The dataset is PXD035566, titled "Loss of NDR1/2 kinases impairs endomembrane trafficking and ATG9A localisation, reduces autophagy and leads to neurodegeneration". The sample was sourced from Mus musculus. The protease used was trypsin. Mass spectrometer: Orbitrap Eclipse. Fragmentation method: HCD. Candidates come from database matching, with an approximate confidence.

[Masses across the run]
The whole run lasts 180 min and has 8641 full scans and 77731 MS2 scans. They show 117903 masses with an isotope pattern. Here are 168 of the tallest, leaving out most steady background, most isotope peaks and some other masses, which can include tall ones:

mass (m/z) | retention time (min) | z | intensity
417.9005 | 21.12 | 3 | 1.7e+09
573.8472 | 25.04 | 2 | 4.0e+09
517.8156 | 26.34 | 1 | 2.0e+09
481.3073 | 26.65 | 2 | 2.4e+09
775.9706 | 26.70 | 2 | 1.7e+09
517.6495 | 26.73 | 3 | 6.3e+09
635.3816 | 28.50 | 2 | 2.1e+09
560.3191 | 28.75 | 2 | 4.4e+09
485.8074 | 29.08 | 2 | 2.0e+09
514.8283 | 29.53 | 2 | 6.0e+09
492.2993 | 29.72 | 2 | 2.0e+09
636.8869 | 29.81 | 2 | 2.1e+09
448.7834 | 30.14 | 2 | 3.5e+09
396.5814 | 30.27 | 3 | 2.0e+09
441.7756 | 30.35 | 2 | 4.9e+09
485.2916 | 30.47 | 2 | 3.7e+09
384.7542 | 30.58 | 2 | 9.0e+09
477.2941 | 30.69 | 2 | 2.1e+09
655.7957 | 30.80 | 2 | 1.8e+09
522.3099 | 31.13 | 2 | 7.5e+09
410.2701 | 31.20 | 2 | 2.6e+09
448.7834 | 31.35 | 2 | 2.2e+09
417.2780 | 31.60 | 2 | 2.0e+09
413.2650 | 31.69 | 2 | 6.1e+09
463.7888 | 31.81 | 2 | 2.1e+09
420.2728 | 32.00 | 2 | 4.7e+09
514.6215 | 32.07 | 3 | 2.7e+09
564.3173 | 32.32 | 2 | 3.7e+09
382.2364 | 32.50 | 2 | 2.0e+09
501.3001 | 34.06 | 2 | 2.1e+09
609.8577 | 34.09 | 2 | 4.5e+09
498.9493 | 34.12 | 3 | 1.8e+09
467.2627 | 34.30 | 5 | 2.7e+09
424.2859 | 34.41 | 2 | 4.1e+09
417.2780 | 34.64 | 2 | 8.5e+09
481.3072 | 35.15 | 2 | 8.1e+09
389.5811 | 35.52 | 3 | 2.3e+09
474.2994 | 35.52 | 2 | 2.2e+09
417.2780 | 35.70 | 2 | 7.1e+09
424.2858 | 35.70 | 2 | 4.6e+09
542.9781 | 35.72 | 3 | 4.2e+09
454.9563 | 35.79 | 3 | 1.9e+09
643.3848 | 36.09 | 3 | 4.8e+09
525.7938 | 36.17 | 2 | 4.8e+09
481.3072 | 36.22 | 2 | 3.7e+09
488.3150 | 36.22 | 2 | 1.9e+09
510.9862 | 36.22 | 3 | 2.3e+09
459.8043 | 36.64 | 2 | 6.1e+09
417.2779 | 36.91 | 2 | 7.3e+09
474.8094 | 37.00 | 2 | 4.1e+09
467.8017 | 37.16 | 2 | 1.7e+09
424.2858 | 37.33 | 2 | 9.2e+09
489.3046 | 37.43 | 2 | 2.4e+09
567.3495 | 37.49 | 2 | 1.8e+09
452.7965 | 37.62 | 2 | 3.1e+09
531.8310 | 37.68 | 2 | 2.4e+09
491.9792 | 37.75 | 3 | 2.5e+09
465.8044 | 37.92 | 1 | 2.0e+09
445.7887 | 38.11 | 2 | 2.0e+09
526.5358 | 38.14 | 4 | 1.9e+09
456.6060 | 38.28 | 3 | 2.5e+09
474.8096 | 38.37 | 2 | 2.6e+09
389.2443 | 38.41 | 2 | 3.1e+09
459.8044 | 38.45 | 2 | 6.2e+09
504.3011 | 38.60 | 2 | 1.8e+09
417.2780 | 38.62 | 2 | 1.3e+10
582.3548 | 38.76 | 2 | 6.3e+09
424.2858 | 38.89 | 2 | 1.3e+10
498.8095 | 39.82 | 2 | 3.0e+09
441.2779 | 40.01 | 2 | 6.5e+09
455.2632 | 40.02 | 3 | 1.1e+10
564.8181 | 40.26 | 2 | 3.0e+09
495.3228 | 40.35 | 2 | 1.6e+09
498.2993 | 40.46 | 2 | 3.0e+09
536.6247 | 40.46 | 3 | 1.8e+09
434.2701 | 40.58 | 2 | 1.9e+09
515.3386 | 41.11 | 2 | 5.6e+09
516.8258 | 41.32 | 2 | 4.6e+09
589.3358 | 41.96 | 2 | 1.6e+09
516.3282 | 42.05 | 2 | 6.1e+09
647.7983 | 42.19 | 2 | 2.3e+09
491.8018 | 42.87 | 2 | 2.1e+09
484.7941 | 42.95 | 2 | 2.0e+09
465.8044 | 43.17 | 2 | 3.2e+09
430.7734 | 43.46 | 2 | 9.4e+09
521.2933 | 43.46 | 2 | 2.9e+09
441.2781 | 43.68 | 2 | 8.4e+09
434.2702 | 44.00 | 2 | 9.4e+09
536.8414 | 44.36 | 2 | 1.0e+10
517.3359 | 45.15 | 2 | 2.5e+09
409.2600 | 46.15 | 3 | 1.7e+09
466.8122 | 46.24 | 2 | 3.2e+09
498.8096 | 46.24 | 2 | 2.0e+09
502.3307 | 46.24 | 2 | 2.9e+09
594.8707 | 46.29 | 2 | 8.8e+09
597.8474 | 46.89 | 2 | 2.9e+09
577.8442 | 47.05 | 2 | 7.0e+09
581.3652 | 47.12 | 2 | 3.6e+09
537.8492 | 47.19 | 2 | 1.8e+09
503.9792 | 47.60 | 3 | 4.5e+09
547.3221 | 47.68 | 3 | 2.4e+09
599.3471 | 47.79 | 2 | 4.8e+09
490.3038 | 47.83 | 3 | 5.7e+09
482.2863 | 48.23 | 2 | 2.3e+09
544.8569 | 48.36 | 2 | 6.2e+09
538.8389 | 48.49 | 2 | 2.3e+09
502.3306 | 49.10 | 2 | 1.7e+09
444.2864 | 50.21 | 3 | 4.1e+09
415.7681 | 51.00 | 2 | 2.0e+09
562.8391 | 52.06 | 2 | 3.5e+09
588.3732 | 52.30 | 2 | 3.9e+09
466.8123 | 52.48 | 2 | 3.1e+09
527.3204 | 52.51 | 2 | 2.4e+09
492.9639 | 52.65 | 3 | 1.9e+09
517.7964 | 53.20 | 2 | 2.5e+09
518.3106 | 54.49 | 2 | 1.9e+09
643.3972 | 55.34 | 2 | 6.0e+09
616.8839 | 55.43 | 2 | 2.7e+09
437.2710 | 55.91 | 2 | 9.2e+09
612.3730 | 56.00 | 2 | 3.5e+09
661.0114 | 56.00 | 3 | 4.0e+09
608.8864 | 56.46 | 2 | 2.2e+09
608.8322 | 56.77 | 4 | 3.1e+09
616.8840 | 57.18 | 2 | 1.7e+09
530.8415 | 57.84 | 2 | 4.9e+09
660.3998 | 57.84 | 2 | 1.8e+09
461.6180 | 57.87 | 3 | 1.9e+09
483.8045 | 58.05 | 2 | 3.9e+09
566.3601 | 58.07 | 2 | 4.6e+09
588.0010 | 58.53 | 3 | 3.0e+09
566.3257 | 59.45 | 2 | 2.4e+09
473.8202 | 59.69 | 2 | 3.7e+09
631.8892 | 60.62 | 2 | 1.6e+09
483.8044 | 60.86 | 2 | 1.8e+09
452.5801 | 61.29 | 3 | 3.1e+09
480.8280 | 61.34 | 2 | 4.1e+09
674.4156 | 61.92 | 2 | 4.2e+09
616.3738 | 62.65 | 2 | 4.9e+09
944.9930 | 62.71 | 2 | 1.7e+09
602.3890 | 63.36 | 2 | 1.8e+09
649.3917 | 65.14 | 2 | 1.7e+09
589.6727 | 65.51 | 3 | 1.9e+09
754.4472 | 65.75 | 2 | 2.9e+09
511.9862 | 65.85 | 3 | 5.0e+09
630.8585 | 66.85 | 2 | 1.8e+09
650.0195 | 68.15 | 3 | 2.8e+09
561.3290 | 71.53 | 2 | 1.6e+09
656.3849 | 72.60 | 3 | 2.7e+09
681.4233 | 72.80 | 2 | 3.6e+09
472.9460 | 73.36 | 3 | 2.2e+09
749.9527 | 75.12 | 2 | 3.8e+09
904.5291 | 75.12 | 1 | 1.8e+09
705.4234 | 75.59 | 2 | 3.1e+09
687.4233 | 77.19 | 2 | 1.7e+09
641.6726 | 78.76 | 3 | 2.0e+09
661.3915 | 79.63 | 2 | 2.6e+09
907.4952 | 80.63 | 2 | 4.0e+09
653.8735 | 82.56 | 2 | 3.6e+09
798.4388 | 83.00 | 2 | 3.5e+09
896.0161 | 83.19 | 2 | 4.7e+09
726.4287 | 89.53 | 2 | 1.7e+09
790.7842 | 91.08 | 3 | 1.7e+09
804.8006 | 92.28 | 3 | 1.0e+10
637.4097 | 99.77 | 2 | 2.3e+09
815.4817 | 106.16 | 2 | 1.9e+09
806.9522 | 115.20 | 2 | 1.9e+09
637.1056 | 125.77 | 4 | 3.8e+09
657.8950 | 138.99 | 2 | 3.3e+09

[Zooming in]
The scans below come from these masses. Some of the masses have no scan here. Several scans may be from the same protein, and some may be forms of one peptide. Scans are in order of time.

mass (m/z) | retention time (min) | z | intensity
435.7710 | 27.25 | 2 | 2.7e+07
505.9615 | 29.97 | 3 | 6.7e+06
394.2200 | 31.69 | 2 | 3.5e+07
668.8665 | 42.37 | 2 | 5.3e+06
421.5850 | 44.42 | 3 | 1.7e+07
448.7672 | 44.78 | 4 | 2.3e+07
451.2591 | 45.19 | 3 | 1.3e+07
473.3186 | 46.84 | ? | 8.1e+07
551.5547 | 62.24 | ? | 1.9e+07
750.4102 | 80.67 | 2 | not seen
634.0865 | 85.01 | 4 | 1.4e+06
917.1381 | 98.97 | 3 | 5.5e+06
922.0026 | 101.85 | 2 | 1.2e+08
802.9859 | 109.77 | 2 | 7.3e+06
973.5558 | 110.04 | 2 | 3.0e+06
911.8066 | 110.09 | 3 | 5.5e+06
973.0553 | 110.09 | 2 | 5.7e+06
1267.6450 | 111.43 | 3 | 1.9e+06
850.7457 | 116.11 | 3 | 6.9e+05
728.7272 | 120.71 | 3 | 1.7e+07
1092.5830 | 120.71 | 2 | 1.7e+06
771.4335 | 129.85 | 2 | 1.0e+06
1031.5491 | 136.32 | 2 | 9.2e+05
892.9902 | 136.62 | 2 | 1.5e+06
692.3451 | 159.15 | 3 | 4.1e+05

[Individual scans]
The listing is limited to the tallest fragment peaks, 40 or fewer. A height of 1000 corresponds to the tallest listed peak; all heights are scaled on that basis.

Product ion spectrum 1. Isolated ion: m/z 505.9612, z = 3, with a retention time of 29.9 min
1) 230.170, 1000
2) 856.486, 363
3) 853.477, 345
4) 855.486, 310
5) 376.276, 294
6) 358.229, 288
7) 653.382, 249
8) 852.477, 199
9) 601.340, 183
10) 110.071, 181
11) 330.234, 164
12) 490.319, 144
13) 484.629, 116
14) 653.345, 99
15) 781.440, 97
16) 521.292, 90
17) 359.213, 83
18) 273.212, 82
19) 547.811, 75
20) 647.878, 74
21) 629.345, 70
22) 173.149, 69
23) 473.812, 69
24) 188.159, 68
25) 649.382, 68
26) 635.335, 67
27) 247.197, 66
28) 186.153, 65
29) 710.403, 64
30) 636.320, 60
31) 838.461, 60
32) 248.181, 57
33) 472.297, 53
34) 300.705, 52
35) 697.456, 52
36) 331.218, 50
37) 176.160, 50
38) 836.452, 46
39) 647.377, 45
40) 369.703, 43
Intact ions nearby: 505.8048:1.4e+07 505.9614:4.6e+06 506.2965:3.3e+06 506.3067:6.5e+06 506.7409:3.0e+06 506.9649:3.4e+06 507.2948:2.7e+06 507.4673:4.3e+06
Candidates, best first:
#1 [TMT6plex]-ELEHM[Oxidation]VRK[TMT6plex]: secure, 98%
Source protein: D-aminoacyl-tRNA deacylase 1 (Dtd1, Q9DD18)
Assigned peaks: Imm-H (110.071); whole tag (230.170); a1 (331.218); b1 (359.213); b4++ (369.703); y1 (376.276); b2 (472.297); p-CH4SO+++ (484.629); b3 (601.340)

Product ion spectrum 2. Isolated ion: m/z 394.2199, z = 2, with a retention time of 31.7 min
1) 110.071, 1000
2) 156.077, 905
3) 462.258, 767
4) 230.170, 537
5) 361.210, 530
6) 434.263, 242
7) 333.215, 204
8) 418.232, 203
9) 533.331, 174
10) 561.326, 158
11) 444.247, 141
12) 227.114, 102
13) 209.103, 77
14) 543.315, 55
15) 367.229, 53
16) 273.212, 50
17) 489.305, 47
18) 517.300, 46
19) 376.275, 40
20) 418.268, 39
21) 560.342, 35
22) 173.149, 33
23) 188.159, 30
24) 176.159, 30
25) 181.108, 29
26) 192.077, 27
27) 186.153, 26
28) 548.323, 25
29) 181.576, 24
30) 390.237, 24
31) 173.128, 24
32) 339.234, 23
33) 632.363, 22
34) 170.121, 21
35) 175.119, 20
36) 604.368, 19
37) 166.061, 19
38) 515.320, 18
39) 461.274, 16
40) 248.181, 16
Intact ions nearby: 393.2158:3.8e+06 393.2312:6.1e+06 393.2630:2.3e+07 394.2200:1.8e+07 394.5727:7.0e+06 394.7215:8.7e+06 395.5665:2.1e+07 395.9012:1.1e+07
Candidates, best first: unassigned

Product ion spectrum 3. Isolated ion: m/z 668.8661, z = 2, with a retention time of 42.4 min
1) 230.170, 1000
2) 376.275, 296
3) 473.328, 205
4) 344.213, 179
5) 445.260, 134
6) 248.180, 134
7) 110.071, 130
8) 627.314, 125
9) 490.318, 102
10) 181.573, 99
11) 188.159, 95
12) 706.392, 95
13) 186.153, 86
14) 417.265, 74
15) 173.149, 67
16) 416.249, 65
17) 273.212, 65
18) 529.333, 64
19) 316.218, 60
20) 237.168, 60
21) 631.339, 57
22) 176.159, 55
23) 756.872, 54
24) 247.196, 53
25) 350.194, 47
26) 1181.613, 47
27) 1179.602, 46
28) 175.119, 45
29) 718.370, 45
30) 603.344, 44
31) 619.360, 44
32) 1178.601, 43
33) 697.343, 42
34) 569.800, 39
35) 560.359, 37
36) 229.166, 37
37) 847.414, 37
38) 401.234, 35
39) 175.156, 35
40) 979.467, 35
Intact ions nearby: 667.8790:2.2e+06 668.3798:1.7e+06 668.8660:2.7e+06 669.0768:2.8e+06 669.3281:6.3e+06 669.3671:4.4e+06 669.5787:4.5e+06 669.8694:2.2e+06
Candidates, best first:
#1 [TMT6plex]-NTWSENK[TMT6plex]: secure, 99%
Source protein: Papillary Renal Cell carcinoma (Translocation-associated) (Prcc, Q9EQC8)
Assigned peaks: whole tag (230.170); a1 (316.218); b1 (344.213); y1 (376.275); a2 (417.265); b2 (445.260); y2 (490.318); a3 (603.344); y3 (619.360); b3 (631.339); y4 (706.392); b4 (718.370); b5 (847.414)

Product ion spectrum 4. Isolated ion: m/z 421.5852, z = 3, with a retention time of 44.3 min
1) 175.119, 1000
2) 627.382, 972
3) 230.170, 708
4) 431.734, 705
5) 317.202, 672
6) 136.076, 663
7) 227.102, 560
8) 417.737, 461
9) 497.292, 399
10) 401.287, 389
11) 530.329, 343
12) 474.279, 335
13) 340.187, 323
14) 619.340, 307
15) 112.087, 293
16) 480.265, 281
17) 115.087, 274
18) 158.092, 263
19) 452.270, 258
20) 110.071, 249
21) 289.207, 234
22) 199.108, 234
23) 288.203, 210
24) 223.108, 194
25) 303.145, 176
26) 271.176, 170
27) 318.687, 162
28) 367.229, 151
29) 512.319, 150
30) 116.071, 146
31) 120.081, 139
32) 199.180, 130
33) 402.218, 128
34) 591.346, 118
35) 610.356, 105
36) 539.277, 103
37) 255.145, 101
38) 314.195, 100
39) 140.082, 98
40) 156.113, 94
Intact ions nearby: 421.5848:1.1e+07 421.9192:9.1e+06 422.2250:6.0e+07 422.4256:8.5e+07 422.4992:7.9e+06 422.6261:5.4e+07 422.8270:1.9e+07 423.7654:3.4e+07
Candidates, best first:
#1 [TMT6plex]-SYRPELIR: secure, 99%
Source protein: D-aminoacyl-tRNA deacylase 1 (Dtd1, Q9DD18)
Assigned peaks: Imm-R-NH3 (112.087); Imm-Y (136.076); y1-NH3 (158.092); y1 (175.119); internal PE-CO (199.108); internal PE (227.102); whole tag (230.170); y2-NH3 (271.176); y2 (288.203); a1 (289.207); y5++ (314.195); b1 (317.202); b3++ (318.687); internal PEL (340.187); y3 (401.287); b5++ (431.734); a2 (452.270); b2 (480.265); y4-H2O (512.319); y4 (530.329); y5-NH3 (610.356); b3-NH3 (619.340); y5 (627.382)

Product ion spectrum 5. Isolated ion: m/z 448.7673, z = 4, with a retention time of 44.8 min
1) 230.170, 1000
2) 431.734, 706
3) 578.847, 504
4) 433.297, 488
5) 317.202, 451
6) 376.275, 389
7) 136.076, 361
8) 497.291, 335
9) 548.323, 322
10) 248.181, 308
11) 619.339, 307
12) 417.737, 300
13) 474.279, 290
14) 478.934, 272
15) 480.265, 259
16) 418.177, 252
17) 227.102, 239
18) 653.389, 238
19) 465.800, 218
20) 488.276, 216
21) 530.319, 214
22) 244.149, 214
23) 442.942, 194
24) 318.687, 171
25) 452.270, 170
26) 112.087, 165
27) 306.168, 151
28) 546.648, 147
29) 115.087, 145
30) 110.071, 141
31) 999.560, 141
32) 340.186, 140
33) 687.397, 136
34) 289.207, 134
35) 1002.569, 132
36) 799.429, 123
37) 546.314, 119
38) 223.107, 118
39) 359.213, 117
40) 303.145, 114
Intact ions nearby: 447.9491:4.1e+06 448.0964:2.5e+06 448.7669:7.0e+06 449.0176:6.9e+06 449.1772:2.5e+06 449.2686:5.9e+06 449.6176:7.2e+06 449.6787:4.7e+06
Relative to scan 4, the neutral mass is about 529.31 Da heavier. Shared peaks include scan 4's b1, b2, b3++ and b5++. Moved by the same mass, divided by the ion's charge: scan 4's y5++ to 578.847 (y8++ here).
Candidates, best first:
#1 [TMT6plex]-SYRPELIRDGK[TMT6plex]: secure, 99%
Source protein: D-aminoacyl-tRNA deacylase 1 (Dtd1, Q9DD18)
Assigned peaks: Imm-R-NH3 (112.087); Imm-Y (136.076); internal PE (227.102); whole tag (230.170); a1 (289.207); b1 (317.202); b3++ (318.687); internal PEL (340.186); y1 (376.275); b5++ (431.734); y2 (433.297); a2 (452.270); y6++ (465.800); b2 (480.265); b6++ (488.276); y7++ (530.319); y3 (548.323); y8++ (578.847); b3-NH3 (619.339); y4-NH3 (687.397)

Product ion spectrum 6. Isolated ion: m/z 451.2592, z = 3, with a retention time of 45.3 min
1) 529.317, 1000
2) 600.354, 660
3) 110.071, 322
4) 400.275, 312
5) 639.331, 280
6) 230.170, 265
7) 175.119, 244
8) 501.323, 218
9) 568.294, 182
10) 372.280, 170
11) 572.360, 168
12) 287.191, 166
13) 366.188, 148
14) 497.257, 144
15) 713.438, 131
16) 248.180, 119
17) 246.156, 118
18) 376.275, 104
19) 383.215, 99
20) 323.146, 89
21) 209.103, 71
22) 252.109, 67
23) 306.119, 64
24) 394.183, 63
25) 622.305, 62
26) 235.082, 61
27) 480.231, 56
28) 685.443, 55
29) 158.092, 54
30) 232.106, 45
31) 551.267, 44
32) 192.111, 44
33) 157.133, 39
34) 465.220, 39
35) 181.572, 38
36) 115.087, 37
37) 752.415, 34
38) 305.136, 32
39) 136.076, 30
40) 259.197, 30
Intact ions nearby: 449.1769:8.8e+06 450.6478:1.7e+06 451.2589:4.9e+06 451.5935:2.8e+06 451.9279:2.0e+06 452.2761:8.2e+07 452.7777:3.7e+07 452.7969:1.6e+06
Candidates, best first:
#1 [TMT6plex]-GLEALAANHAR: secure, 99%
Source protein: Tyrosine--tRNA ligase, mitochondrial (Yars2, Q8BYL4)
Assigned peaks: Imm-H (110.071); y1-NH3 (158.092); y1 (175.119); y3++ (192.111); internal HA (209.103); whole tag (230.170); y2 (246.156); internal NH (252.109); a1 (259.197); b1 (287.191); internal ANH (323.146); y3-NH3 (366.188); a2 (372.280); y3 (383.215); internal AANH (394.183); b2 (400.275); y4-NH3 (480.231); y4 (497.257); a3 (501.323); b3 (529.317); y5-NH3 (551.267); y5 (568.294); a4 (572.360); b4 (600.354); y6-NH3 (622.305); y6 (639.331); a5 (685.443); b5 (713.438); y7 (752.415)

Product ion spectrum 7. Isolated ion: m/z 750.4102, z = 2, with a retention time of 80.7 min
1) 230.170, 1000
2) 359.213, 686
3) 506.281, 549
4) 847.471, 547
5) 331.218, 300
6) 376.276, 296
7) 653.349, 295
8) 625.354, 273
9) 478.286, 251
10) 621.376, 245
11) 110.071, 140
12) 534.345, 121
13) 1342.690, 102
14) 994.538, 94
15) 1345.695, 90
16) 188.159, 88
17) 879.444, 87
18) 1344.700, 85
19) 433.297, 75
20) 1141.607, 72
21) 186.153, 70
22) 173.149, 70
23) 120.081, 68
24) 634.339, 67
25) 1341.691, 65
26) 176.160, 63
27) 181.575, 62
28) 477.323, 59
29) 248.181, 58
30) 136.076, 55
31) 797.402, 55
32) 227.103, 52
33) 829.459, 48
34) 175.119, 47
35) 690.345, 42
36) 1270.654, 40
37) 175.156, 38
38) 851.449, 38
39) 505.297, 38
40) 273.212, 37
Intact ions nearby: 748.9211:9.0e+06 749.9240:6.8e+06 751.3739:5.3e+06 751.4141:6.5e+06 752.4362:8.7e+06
Candidates, best first:
#1 [TMT6plex]-EFFPESGTK[TMT6plex]: secure, 99%
Source protein: Tyrosine--tRNA ligase, mitochondrial (Yars2, Q8BYL4)
Assigned peaks: Imm-F (120.081); internal PE (227.103); whole tag (230.170); a1 (331.218); b1 (359.213); y1 (376.276); y2 (477.323); a2 (478.286); b2 (506.281); y3 (534.345); y4 (621.376); a3 (625.354); b3 (653.349); y6-H2O (829.459); y6 (847.471); a5 (851.449); b5 (879.444); y7 (994.538); y8 (1141.607)

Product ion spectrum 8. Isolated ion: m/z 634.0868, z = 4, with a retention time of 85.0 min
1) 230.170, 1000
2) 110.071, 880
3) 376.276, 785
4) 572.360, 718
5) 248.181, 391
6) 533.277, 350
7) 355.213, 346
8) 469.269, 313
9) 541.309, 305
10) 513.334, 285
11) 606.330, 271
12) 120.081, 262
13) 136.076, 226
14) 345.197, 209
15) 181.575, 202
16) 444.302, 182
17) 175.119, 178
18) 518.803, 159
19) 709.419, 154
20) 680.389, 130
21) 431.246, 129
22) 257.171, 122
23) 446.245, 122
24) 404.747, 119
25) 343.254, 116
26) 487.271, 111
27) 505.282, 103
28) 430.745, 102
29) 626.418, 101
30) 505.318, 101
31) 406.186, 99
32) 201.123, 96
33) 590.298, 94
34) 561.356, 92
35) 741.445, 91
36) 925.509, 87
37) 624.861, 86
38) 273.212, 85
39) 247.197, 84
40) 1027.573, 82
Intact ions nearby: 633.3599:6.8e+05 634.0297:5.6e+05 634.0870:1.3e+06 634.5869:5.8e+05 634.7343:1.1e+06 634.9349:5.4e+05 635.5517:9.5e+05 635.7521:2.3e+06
Candidates, best first:
#1 [TMT6plex]-TIQHVEVFC[Carbamidomethyl]YASQDLHK[TMT6plex]: secure, 98%
Source protein: Rab proteins geranylgeranyltransferase component A 1 (Chm, Q9QXG2)
Assigned peaks: Imm-H (110.071); Imm-F (120.081); Imm-Y (136.076); whole tag (230.170); y2++ (257.171); b4++ (355.213); y1 (376.276); b5++ (404.747); b2 (444.302); b6++ (469.269); y7-H2O++ (505.282); y2 (513.334); b7++ (518.803); b3 (572.360); y3 (626.418); b4 (709.419); y4 (741.445); y7 (1027.573)

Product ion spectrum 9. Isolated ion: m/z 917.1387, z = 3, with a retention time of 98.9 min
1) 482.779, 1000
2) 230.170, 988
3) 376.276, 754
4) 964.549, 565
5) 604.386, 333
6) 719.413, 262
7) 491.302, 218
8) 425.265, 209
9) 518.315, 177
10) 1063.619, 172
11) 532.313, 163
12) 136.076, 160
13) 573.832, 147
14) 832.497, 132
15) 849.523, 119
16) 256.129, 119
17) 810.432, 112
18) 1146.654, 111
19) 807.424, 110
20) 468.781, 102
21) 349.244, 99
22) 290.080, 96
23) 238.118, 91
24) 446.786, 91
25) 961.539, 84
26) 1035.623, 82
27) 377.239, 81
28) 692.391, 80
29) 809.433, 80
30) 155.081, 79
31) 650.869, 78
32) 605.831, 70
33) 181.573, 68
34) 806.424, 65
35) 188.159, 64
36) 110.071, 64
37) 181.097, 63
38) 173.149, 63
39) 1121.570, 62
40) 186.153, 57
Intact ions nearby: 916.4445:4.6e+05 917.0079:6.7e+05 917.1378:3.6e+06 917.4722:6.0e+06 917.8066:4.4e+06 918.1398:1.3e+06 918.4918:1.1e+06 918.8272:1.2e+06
Candidates, best first:
#1 [TMT6plex]-FK[TMT6plex]DDVM[Oxidation]PGTYC[Carbamidomethyl]EIDLDK[TMT6plex]: secure, 99%
Source protein: Transmembrane 9 superfamily member 3 (Tm9sf3, Q9ET30)
Assigned peaks: Imm-Y (136.076); internal PG (155.081); whole tag (230.170); internal PGT-H2O (238.118); internal PGT (256.129); internal C[Carbamidomethyl]E (290.080); a1 (349.244); y1 (376.276); b1 (377.239); b3++ (425.265); b4++ (482.779); y2 (491.302); b5++ (532.313); y3 (604.386); b6++ (605.831); y4 (719.413); y5 (832.497); b3 (849.523); y6 (961.539); b4 (964.549); a5 (1035.623); b5 (1063.619); y7 (1121.570); b6-CH4SO (1146.654)

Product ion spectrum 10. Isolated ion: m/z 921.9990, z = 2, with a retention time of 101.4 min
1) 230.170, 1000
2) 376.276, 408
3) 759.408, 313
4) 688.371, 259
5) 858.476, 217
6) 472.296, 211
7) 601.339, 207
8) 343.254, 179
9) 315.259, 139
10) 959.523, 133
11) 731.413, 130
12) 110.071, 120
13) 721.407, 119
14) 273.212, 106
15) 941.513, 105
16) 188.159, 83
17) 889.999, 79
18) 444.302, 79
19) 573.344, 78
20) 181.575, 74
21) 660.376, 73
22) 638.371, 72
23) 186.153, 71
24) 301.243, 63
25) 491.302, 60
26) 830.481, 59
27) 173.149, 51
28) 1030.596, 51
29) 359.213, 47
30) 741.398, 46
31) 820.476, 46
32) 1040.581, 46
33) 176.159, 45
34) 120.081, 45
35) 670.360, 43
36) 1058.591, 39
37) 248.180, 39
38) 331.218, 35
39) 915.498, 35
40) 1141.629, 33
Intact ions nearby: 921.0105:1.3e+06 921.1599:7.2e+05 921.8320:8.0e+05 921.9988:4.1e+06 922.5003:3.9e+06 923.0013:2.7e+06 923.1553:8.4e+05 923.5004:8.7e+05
Candidates, best first:
#1 [TMT6plex]-LEESAVTVM[Oxidation]FDK[TMT6plex]: secure, 99%
Source protein: Methionine adenosyltransferase 2 subunit beta (Mat2b, Q99LB6)
Assigned peaks: Imm-F (120.081); whole tag (230.170); a1 (315.259); b1 (343.254); y1 (376.276); a2 (444.302); b2 (472.296); y2 (491.302); a3 (573.344); b3 (601.339); y3 (638.371); a4 (660.376); b4-H2O (670.360); b4 (688.371); y4-CH4SO (721.407); a5 (731.413); b5-H2O (741.398); b5 (759.408); y5-CH4SO (820.476); a6 (830.481); b6 (858.476); p-CH4SO++ (889.999); b7-H2O (941.513); b7 (959.523); a8 (1030.596); b8-H2O (1040.581); b8 (1058.591); b9-CH4SO (1141.629)

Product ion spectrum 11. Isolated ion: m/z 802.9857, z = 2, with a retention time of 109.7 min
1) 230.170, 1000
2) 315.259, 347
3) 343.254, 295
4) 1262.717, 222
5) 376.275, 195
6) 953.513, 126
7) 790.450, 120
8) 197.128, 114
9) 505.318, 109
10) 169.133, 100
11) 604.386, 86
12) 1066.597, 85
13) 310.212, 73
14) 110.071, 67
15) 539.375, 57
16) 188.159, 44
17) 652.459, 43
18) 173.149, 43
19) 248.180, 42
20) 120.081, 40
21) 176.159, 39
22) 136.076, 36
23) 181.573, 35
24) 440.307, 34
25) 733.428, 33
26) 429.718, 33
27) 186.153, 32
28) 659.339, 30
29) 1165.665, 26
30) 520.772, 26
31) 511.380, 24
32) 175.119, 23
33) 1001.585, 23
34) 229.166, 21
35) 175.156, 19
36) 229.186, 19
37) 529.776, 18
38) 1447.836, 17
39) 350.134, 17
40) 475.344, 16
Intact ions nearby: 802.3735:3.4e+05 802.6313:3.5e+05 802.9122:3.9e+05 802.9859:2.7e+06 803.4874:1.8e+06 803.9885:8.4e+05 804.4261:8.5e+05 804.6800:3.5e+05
Candidates, best first:
#1 [TMT6plex]-IPVLYGEVEK[TMT6plex]: secure, 99%
Source protein: Methionine adenosyltransferase 2 subunit beta (Mat2b, Q99LB6)
Assigned peaks: Imm-Y (136.076); internal PV-CO (169.133); internal PV (197.128); whole tag (230.170); internal PVL (310.212); a1 (315.259); b1 (343.254); internal YGE (350.134); y1 (376.275); b2 (440.307); y2 (505.318); a3 (511.380); b3 (539.375); y3 (604.386); b4 (652.459); internal PVLYGE (659.339); y4 (733.428); y5 (790.450); y6 (953.513); b7 (1001.585); y7 (1066.597); y8 (1165.665); y9 (1262.717)

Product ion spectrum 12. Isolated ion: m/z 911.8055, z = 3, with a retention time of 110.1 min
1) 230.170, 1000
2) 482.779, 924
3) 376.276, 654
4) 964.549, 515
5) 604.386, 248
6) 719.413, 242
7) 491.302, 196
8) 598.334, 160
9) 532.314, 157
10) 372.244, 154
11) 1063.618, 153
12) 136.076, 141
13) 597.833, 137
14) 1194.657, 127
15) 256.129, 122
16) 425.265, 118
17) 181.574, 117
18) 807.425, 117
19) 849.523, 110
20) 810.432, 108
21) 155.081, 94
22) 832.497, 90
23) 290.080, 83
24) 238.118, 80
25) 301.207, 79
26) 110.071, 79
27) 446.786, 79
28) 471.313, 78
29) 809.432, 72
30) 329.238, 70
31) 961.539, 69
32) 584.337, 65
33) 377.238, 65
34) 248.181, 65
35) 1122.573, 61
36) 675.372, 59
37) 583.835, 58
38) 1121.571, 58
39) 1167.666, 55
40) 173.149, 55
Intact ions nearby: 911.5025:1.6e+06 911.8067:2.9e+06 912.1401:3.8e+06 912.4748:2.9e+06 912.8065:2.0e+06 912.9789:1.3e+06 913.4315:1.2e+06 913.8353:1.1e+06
Relative to scan 9, the neutral mass is about 16.00 Da lighter. Recurring here: scan 9's b5++, y1, y2, y3, y4, y5, y6 and y7. Shifted by that mass, divided by the ion's charge: scan 9's b6++ to 597.833.
Candidates, best first:
#1 [TMT6plex]-FK[TMT6plex]DDVMPGTYC[Carbamidomethyl]EIDLDK[TMT6plex]: secure, 99%
Source protein: Transmembrane 9 superfamily member 3 (Tm9sf3, Q9ET30)
Assigned peaks: Imm-Y (136.076); internal PG (155.081); whole tag (230.170); internal PGT-H2O (238.118); internal PGT (256.129); internal C[Carbamidomethyl]E (290.080); y1 (376.276); b1 (377.238); b3++ (425.265); b4++ (482.779); y2 (491.302); b5++ (532.314); b6++ (597.833); b6++ 13C (598.334); y3 (604.386); y4 (719.413); y5 (832.497); b3 (849.523); y6 (961.539); b4 (964.549); b5 (1063.618); y7 (1121.571); y7 13C (1122.573); b6 (1194.657)

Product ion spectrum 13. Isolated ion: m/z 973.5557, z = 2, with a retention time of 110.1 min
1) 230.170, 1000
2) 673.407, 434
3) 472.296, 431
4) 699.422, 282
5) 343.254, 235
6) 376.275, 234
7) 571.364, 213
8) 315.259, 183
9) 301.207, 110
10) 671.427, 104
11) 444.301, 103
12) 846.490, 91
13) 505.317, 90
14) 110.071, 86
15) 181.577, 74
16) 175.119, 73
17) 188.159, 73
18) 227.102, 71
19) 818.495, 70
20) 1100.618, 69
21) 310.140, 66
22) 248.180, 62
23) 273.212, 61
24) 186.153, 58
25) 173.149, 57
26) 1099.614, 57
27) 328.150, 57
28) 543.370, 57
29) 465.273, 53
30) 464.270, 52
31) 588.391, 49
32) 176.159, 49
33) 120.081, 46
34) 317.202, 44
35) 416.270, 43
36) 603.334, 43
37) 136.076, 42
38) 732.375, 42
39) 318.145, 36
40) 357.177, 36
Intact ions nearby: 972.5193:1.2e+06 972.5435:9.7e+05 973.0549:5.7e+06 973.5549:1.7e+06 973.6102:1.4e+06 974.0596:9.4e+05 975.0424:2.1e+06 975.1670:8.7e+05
Candidates, best first:
#1 [TMT6plex]-IEVQFPETVPAEK[TMT6plex] isolated at M+1: secure, 99%
Source protein: Contactin-4 (Cntn4, Q69Z26)
Assigned peaks: Imm-F (120.081); internal PE (227.102); whole tag (230.170); internal PET-H2O (310.140); a1 (315.259); internal PET (328.150); b1 (343.254); internal EVQ (357.177); y1 (376.275); a2 (444.301); b2 (472.296); y2 (505.317); a3 (543.370); b3 (571.364); a4 (671.427); y4 (673.407); b4 (699.422); a5 (818.495); b5 (846.490); y8 (1099.614); y8 13C (1100.618)

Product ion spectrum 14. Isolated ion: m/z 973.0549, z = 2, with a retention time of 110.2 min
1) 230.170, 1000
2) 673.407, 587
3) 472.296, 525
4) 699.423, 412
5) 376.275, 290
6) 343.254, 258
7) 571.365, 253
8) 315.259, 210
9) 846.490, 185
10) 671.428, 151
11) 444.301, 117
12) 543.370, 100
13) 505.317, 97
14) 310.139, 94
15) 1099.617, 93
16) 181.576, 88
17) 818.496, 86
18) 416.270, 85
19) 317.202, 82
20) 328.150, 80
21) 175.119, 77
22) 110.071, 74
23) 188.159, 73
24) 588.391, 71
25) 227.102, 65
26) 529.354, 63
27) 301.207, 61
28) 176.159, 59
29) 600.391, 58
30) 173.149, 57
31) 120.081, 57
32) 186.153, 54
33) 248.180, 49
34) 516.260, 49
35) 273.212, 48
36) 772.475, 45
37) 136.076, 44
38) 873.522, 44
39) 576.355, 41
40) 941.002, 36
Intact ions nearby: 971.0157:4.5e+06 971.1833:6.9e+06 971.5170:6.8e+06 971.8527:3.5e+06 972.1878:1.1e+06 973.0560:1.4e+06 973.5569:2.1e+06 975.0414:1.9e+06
Candidates, best first:
#1 [TMT6plex]-IEVQFPETVPAEK[TMT6plex]: secure, 99%
Source protein: Contactin-4 (Cntn4, Q69Z26)
Assigned peaks: Imm-F (120.081); internal PE (227.102); whole tag (230.170); internal PET-H2O (310.139); a1 (315.259); internal PET (328.150); b1 (343.254); y1 (376.275); a2 (444.301); b2 (472.296); y2 (505.317); a3 (543.370); b3 (571.365); y3 (576.355); a4 (671.428); y4 (673.407); b4 (699.423); y5 (772.475); a5 (818.496); b5 (846.490); y6 (873.522); y8 (1099.617)

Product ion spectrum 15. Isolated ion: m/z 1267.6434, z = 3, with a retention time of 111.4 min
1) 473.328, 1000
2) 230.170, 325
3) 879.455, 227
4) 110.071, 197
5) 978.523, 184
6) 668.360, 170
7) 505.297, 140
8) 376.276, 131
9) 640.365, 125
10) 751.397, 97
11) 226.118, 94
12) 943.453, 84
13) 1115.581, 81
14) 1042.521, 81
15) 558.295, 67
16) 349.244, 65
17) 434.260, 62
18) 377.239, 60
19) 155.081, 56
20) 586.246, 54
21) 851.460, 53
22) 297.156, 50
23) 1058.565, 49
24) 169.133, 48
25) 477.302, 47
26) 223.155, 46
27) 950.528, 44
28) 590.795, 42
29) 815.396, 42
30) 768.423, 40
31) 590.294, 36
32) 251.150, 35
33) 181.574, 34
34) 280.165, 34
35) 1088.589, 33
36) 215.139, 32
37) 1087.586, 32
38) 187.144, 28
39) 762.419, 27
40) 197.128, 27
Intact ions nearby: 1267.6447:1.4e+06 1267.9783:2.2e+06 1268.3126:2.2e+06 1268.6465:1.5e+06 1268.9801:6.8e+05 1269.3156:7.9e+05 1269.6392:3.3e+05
Candidates, best first:
#1 [TMT6plex]-FGAYM[Oxidation]QVHIQNDGPVTIELESPAPGAASSDPK[TMT6plex]: probable, 90%
Source protein: D-aminoacyl-tRNA deacylase 1 (Dtd1, Q9DD18)
Assigned peaks: Imm-H (110.071); internal GP (155.081); internal PV-CO (169.133); internal TI-CO (187.144); internal PV (197.128); internal TI (215.139); internal HI-CO (223.155); internal APG (226.118); whole tag (230.170); internal HI (251.150); internal APGA (297.156); a1 (349.244); y1 (376.276); b1 (377.239); b2 (434.260); y2 (473.328); a3 (477.302); b3 (505.297); b8++ (590.294); b8++ 13C (590.795); a4 (640.365); b4 (668.360); b5-CH4SO (751.397); y5 (762.419); b5 (815.396); b6-CH4SO (879.455); b6 (943.453); b7-CH4SO (978.523); b7 (1042.521); y9 (1058.565); b8-CH4SO (1115.581)

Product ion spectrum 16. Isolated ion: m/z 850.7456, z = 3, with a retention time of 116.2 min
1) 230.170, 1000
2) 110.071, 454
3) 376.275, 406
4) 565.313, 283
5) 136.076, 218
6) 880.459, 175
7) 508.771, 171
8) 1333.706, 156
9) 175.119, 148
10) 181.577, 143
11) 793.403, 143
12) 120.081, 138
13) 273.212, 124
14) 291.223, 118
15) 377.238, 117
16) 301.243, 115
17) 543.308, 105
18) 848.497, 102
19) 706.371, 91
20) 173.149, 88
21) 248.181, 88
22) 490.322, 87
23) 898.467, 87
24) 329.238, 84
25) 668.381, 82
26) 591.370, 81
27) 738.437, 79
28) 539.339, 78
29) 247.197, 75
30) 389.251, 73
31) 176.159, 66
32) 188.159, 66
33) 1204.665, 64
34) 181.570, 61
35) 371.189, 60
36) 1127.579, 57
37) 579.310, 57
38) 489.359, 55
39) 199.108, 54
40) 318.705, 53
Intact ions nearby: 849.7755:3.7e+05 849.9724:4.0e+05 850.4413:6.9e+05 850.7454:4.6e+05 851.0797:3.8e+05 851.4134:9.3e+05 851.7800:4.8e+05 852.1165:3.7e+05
Candidates, best first:
#1 [TMT6plex]-FLTFC[Carbamidomethyl]VEYEDHPDEYK[TMT6plex]: secure, 99%
Source protein: Rab proteins geranylgeranyltransferase component A 1 (Chm, Q9QXG2)
Assigned peaks: Imm-H (110.071); Imm-F (120.081); Imm-Y (136.076); whole tag (230.170); y1 (376.275); b1 (377.238); b2 (490.322); y2 (539.339); b3 (591.370); y3 (668.381); b4 (738.437); y5 (880.459); b5 (898.467)

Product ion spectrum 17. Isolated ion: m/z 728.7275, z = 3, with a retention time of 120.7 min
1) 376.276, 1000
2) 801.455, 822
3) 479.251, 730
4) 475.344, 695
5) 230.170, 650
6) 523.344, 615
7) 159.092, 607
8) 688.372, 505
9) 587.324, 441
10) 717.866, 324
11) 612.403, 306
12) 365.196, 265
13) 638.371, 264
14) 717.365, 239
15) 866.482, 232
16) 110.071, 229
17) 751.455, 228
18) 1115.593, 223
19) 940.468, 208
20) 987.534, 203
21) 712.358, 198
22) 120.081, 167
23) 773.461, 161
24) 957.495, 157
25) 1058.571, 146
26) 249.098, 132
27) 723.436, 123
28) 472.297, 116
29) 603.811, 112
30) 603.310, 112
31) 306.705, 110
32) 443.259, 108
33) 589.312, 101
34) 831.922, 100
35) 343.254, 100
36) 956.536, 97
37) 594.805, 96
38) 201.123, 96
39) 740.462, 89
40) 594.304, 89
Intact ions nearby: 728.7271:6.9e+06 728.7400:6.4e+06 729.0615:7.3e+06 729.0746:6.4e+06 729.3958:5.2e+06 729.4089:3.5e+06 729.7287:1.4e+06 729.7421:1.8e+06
Candidates, best first:
#1 [TMT6plex]-NNRDLDFTIDLDFK[TMT6plex]: secure, 99%
Source protein: Protein arginine N-methyltransferase 1 (Prmt1, Q9JIF0)
Assigned peaks: Imm-F (120.081); whole tag (230.170); b4++ (365.196); y1 (376.276); b6++ (479.251); y2 (523.344); b8-H2O++ (594.304); b8-H2O++ 13C (594.805); b8++ (603.310); b8++ 13C (603.811); y3 (638.371); b4-NH3 (712.358); b10++ (717.365); b10++ 13C (717.866); y4 (751.455); y5 (866.482); b6-NH3 (940.468); b6 (957.495)
Apparently also in the isolation window: [TMT6plex]-LEDTLWAGLTDQHVK[TMT6plex]/3 at m/z 728.74, with b2 (472.297); y2 (475.344); b3 (587.324); y3 (612.403); b4 (688.372); y4 (740.462); b5 (801.455); y6 (956.536); b6 (987.534); b7 (1058.571); b8 (1115.593)

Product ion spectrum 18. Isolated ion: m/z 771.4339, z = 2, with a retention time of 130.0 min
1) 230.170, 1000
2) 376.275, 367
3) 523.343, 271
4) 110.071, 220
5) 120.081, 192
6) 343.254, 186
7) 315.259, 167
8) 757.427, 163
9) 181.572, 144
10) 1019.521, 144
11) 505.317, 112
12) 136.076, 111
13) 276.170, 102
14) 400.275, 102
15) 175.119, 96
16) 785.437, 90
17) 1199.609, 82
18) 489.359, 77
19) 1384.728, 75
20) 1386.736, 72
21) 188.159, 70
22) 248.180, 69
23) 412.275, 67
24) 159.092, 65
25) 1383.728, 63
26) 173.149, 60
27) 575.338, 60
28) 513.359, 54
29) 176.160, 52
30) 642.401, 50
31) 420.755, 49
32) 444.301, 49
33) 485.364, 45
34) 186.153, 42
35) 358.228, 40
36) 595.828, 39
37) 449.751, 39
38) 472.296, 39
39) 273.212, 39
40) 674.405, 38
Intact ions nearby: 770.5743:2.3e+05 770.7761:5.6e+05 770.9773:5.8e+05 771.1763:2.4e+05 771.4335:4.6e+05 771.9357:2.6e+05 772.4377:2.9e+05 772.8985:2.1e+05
Candidates, best first:
#1 [TMT6plex]-LGLEDFDFK[TMT6plex]: secure, 99%
Source protein: PAN2-PAN3 deadenylation complex catalytic subunit Pan2 (Pan2, Q8BGF7)
Assigned peaks: Imm-F (120.081); whole tag (230.170); a1 (315.259); b1 (343.254); y1 (376.275); b2 (400.275); a3 (485.364); b3 (513.359); y2 (523.343); b4 (642.401); b5 (757.427); y4 (785.437); b7 (1019.521); y8 (1199.609)

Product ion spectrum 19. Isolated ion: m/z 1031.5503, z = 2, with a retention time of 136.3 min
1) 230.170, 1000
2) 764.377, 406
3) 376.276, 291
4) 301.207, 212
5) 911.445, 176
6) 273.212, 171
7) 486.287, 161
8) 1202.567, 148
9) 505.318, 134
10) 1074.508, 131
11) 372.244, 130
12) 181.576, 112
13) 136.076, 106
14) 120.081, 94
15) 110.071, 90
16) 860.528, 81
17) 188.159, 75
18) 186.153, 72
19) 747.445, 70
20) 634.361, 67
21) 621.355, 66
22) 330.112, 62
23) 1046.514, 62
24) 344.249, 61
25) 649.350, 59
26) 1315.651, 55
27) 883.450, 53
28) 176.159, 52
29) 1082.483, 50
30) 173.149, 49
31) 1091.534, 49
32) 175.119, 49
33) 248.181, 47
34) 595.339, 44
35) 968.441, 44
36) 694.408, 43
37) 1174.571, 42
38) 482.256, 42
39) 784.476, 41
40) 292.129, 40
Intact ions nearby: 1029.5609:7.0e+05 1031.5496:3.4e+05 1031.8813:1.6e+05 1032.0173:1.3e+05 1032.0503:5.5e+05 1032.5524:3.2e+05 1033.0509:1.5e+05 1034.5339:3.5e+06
Candidates, best first:
#1 [TMT6plex]-AANYDFYQLLEEK[TMT6plex]: secure, 99%
Source protein: Nonsense-mediated mRNA decay factor SMG8 (Smg8, Q8VE18)
Assigned peaks: Imm-F (120.081); Imm-Y (136.076); whole tag (230.170); a1 (273.212); internal YQ (292.129); b1 (301.207); a2 (344.249); b2 (372.244); y1 (376.276); b3 (486.287); y2 (505.318); a4 (621.355); y3 (634.361); b4 (649.350); y4 (747.445); b5 (764.377); y5 (860.528); a6 (883.450); b6 (911.445); a7 (1046.514); b7 (1074.508); a8 (1174.571); b8 (1202.567); b9 (1315.651)

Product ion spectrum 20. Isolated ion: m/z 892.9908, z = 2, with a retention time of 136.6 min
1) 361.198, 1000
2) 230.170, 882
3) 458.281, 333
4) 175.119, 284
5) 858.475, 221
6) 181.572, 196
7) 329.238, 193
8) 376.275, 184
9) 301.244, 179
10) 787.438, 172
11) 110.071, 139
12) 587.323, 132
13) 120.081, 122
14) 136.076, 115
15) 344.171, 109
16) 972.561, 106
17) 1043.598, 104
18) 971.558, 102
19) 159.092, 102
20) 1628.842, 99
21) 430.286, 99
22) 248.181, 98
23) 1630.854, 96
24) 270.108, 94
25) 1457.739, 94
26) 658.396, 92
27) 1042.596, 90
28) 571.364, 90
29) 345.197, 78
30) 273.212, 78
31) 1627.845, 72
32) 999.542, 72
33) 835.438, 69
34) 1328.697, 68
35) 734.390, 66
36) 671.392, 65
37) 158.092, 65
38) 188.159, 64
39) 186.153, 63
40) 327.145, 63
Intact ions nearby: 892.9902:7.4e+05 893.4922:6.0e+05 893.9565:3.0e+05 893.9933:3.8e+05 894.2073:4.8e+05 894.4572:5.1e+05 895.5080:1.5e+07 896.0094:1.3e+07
Candidates, best first:
#1 [TMT6plex]-VELSEALALGPDWR: secure, 99%
Source protein: U8 snoRNA-decapping enzyme (Nudt16, Q6P3D0)
Assigned peaks: y1-NH3 (158.092); Imm-W (159.092); y1 (175.119); whole tag (230.170); internal GPD (270.108); a1 (301.244); b1 (329.238); y2-NH3 (344.171); y2 (361.198); a2 (430.286); b2 (458.281); b3 (571.364); b4 (658.396); b5 (787.438); b6 (858.475); b7 (971.558); b7 13C (972.561); b8 (1042.596); b8 13C (1043.598)

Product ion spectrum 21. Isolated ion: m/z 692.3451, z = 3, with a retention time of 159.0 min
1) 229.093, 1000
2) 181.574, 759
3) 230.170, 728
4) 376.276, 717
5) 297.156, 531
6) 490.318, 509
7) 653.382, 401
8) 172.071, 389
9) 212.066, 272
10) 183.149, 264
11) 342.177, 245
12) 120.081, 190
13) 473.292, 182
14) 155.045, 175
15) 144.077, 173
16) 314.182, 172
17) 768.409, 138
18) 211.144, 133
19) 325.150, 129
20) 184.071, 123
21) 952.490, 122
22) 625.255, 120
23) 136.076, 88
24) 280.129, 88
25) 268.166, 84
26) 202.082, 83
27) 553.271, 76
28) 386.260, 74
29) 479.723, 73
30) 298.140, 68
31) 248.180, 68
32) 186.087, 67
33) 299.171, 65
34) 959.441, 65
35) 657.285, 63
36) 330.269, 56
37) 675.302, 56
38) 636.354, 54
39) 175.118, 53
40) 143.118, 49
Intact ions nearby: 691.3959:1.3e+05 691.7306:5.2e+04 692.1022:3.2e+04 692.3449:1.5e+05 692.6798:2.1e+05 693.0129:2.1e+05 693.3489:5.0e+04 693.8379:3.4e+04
Candidates, best first: unidentified

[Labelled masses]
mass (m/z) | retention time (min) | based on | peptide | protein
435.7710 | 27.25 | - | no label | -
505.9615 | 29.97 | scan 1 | [TMT6plex]-ELEHM[Oxidation]VRK[TMT6plex] | Dtd1
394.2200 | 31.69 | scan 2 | no label | -
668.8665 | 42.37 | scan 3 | [TMT6plex]-NTWSENK[TMT6plex] | Prcc
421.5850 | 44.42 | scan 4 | [TMT6plex]-SYRPELIR | Dtd1
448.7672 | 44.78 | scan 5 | [TMT6plex]-SYRPELIRDGK[TMT6plex] | Dtd1
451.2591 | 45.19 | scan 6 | [TMT6plex]-GLEALAANHAR | Yars2
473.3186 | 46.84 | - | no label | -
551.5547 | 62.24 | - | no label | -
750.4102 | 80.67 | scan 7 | [TMT6plex]-EFFPESGTK[TMT6plex] | Yars2
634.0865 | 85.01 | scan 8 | [TMT6plex]-TIQHVEVFC[Carbamidomethyl]YASQDLHK[TMT6plex] | Chm
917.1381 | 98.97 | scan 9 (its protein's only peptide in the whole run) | [TMT6plex]-FK[TMT6plex]DDVM[Oxidation]PGTYC[Carbamidomethyl]EIDLDK[TMT6plex] | Tm9sf3 (rests on one peptide)
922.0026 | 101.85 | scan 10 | [TMT6plex]-LEESAVTVM[Oxidation]FDK[TMT6plex] | Mat2b
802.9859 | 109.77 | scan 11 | [TMT6plex]-IPVLYGEVEK[TMT6plex] | Mat2b
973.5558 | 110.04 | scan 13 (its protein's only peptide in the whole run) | [TMT6plex]-IEVQFPETVPAEK[TMT6plex] isolated at M+1 | Cntn4 (rests on one peptide)
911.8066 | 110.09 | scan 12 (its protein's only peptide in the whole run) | [TMT6plex]-FK[TMT6plex]DDVMPGTYC[Carbamidomethyl]EIDLDK[TMT6plex] | Tm9sf3 (rests on one peptide)
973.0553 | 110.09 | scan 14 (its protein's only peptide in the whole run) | [TMT6plex]-IEVQFPETVPAEK[TMT6plex] | Cntn4 (rests on one peptide)
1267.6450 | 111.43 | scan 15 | [TMT6plex]-FGAYM[Oxidation]QVHIQNDGPVTIELESPAPGAASSDPK[TMT6plex] | Dtd1
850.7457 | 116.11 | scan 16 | [TMT6plex]-FLTFC[Carbamidomethyl]VEYEDHPDEYK[TMT6plex] | Chm
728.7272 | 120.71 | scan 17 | [TMT6plex]-NNRDLDFTIDLDFK[TMT6plex] | Prmt1
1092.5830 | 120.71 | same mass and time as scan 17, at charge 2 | [TMT6plex]-NNRDLDFTIDLDFK[TMT6plex] | Prmt1
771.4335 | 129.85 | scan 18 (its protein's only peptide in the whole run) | [TMT6plex]-LGLEDFDFK[TMT6plex] | Pan2 (rests on one peptide)
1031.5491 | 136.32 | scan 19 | [TMT6plex]-AANYDFYQLLEEK[TMT6plex] | Smg8
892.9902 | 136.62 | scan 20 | [TMT6plex]-VELSEALALGPDWR | Nudt16
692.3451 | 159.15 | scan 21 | no label | -

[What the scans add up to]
- Scans 1, 4, 5 and 15: 4 peptides of D-aminoacyl-tRNA deacylase 1 (Dtd1, Q9DD18). These scans cover residues 41-48 and 116-158 of its 209 residues.
- Scans 6 and 7: 2 peptides of Tyrosine--tRNA ligase, mitochondrial (Yars2, Q8BYL4). These scans cover residues 44-52 and 142-152 of its 472 residues.
- Scans 8 and 16: 2 peptides of Rab proteins geranylgeranyltransferase component A 1 (Chm, Q9QXG2). These scans cover residues 94-110 and 310-325 of its 665 residues.
- Scans 10 and 11: 2 peptides of Methionine adenosyltransferase 2 subunit beta (Mat2b, Q99LB6). These scans cover residues 182-203 of its 334 residues.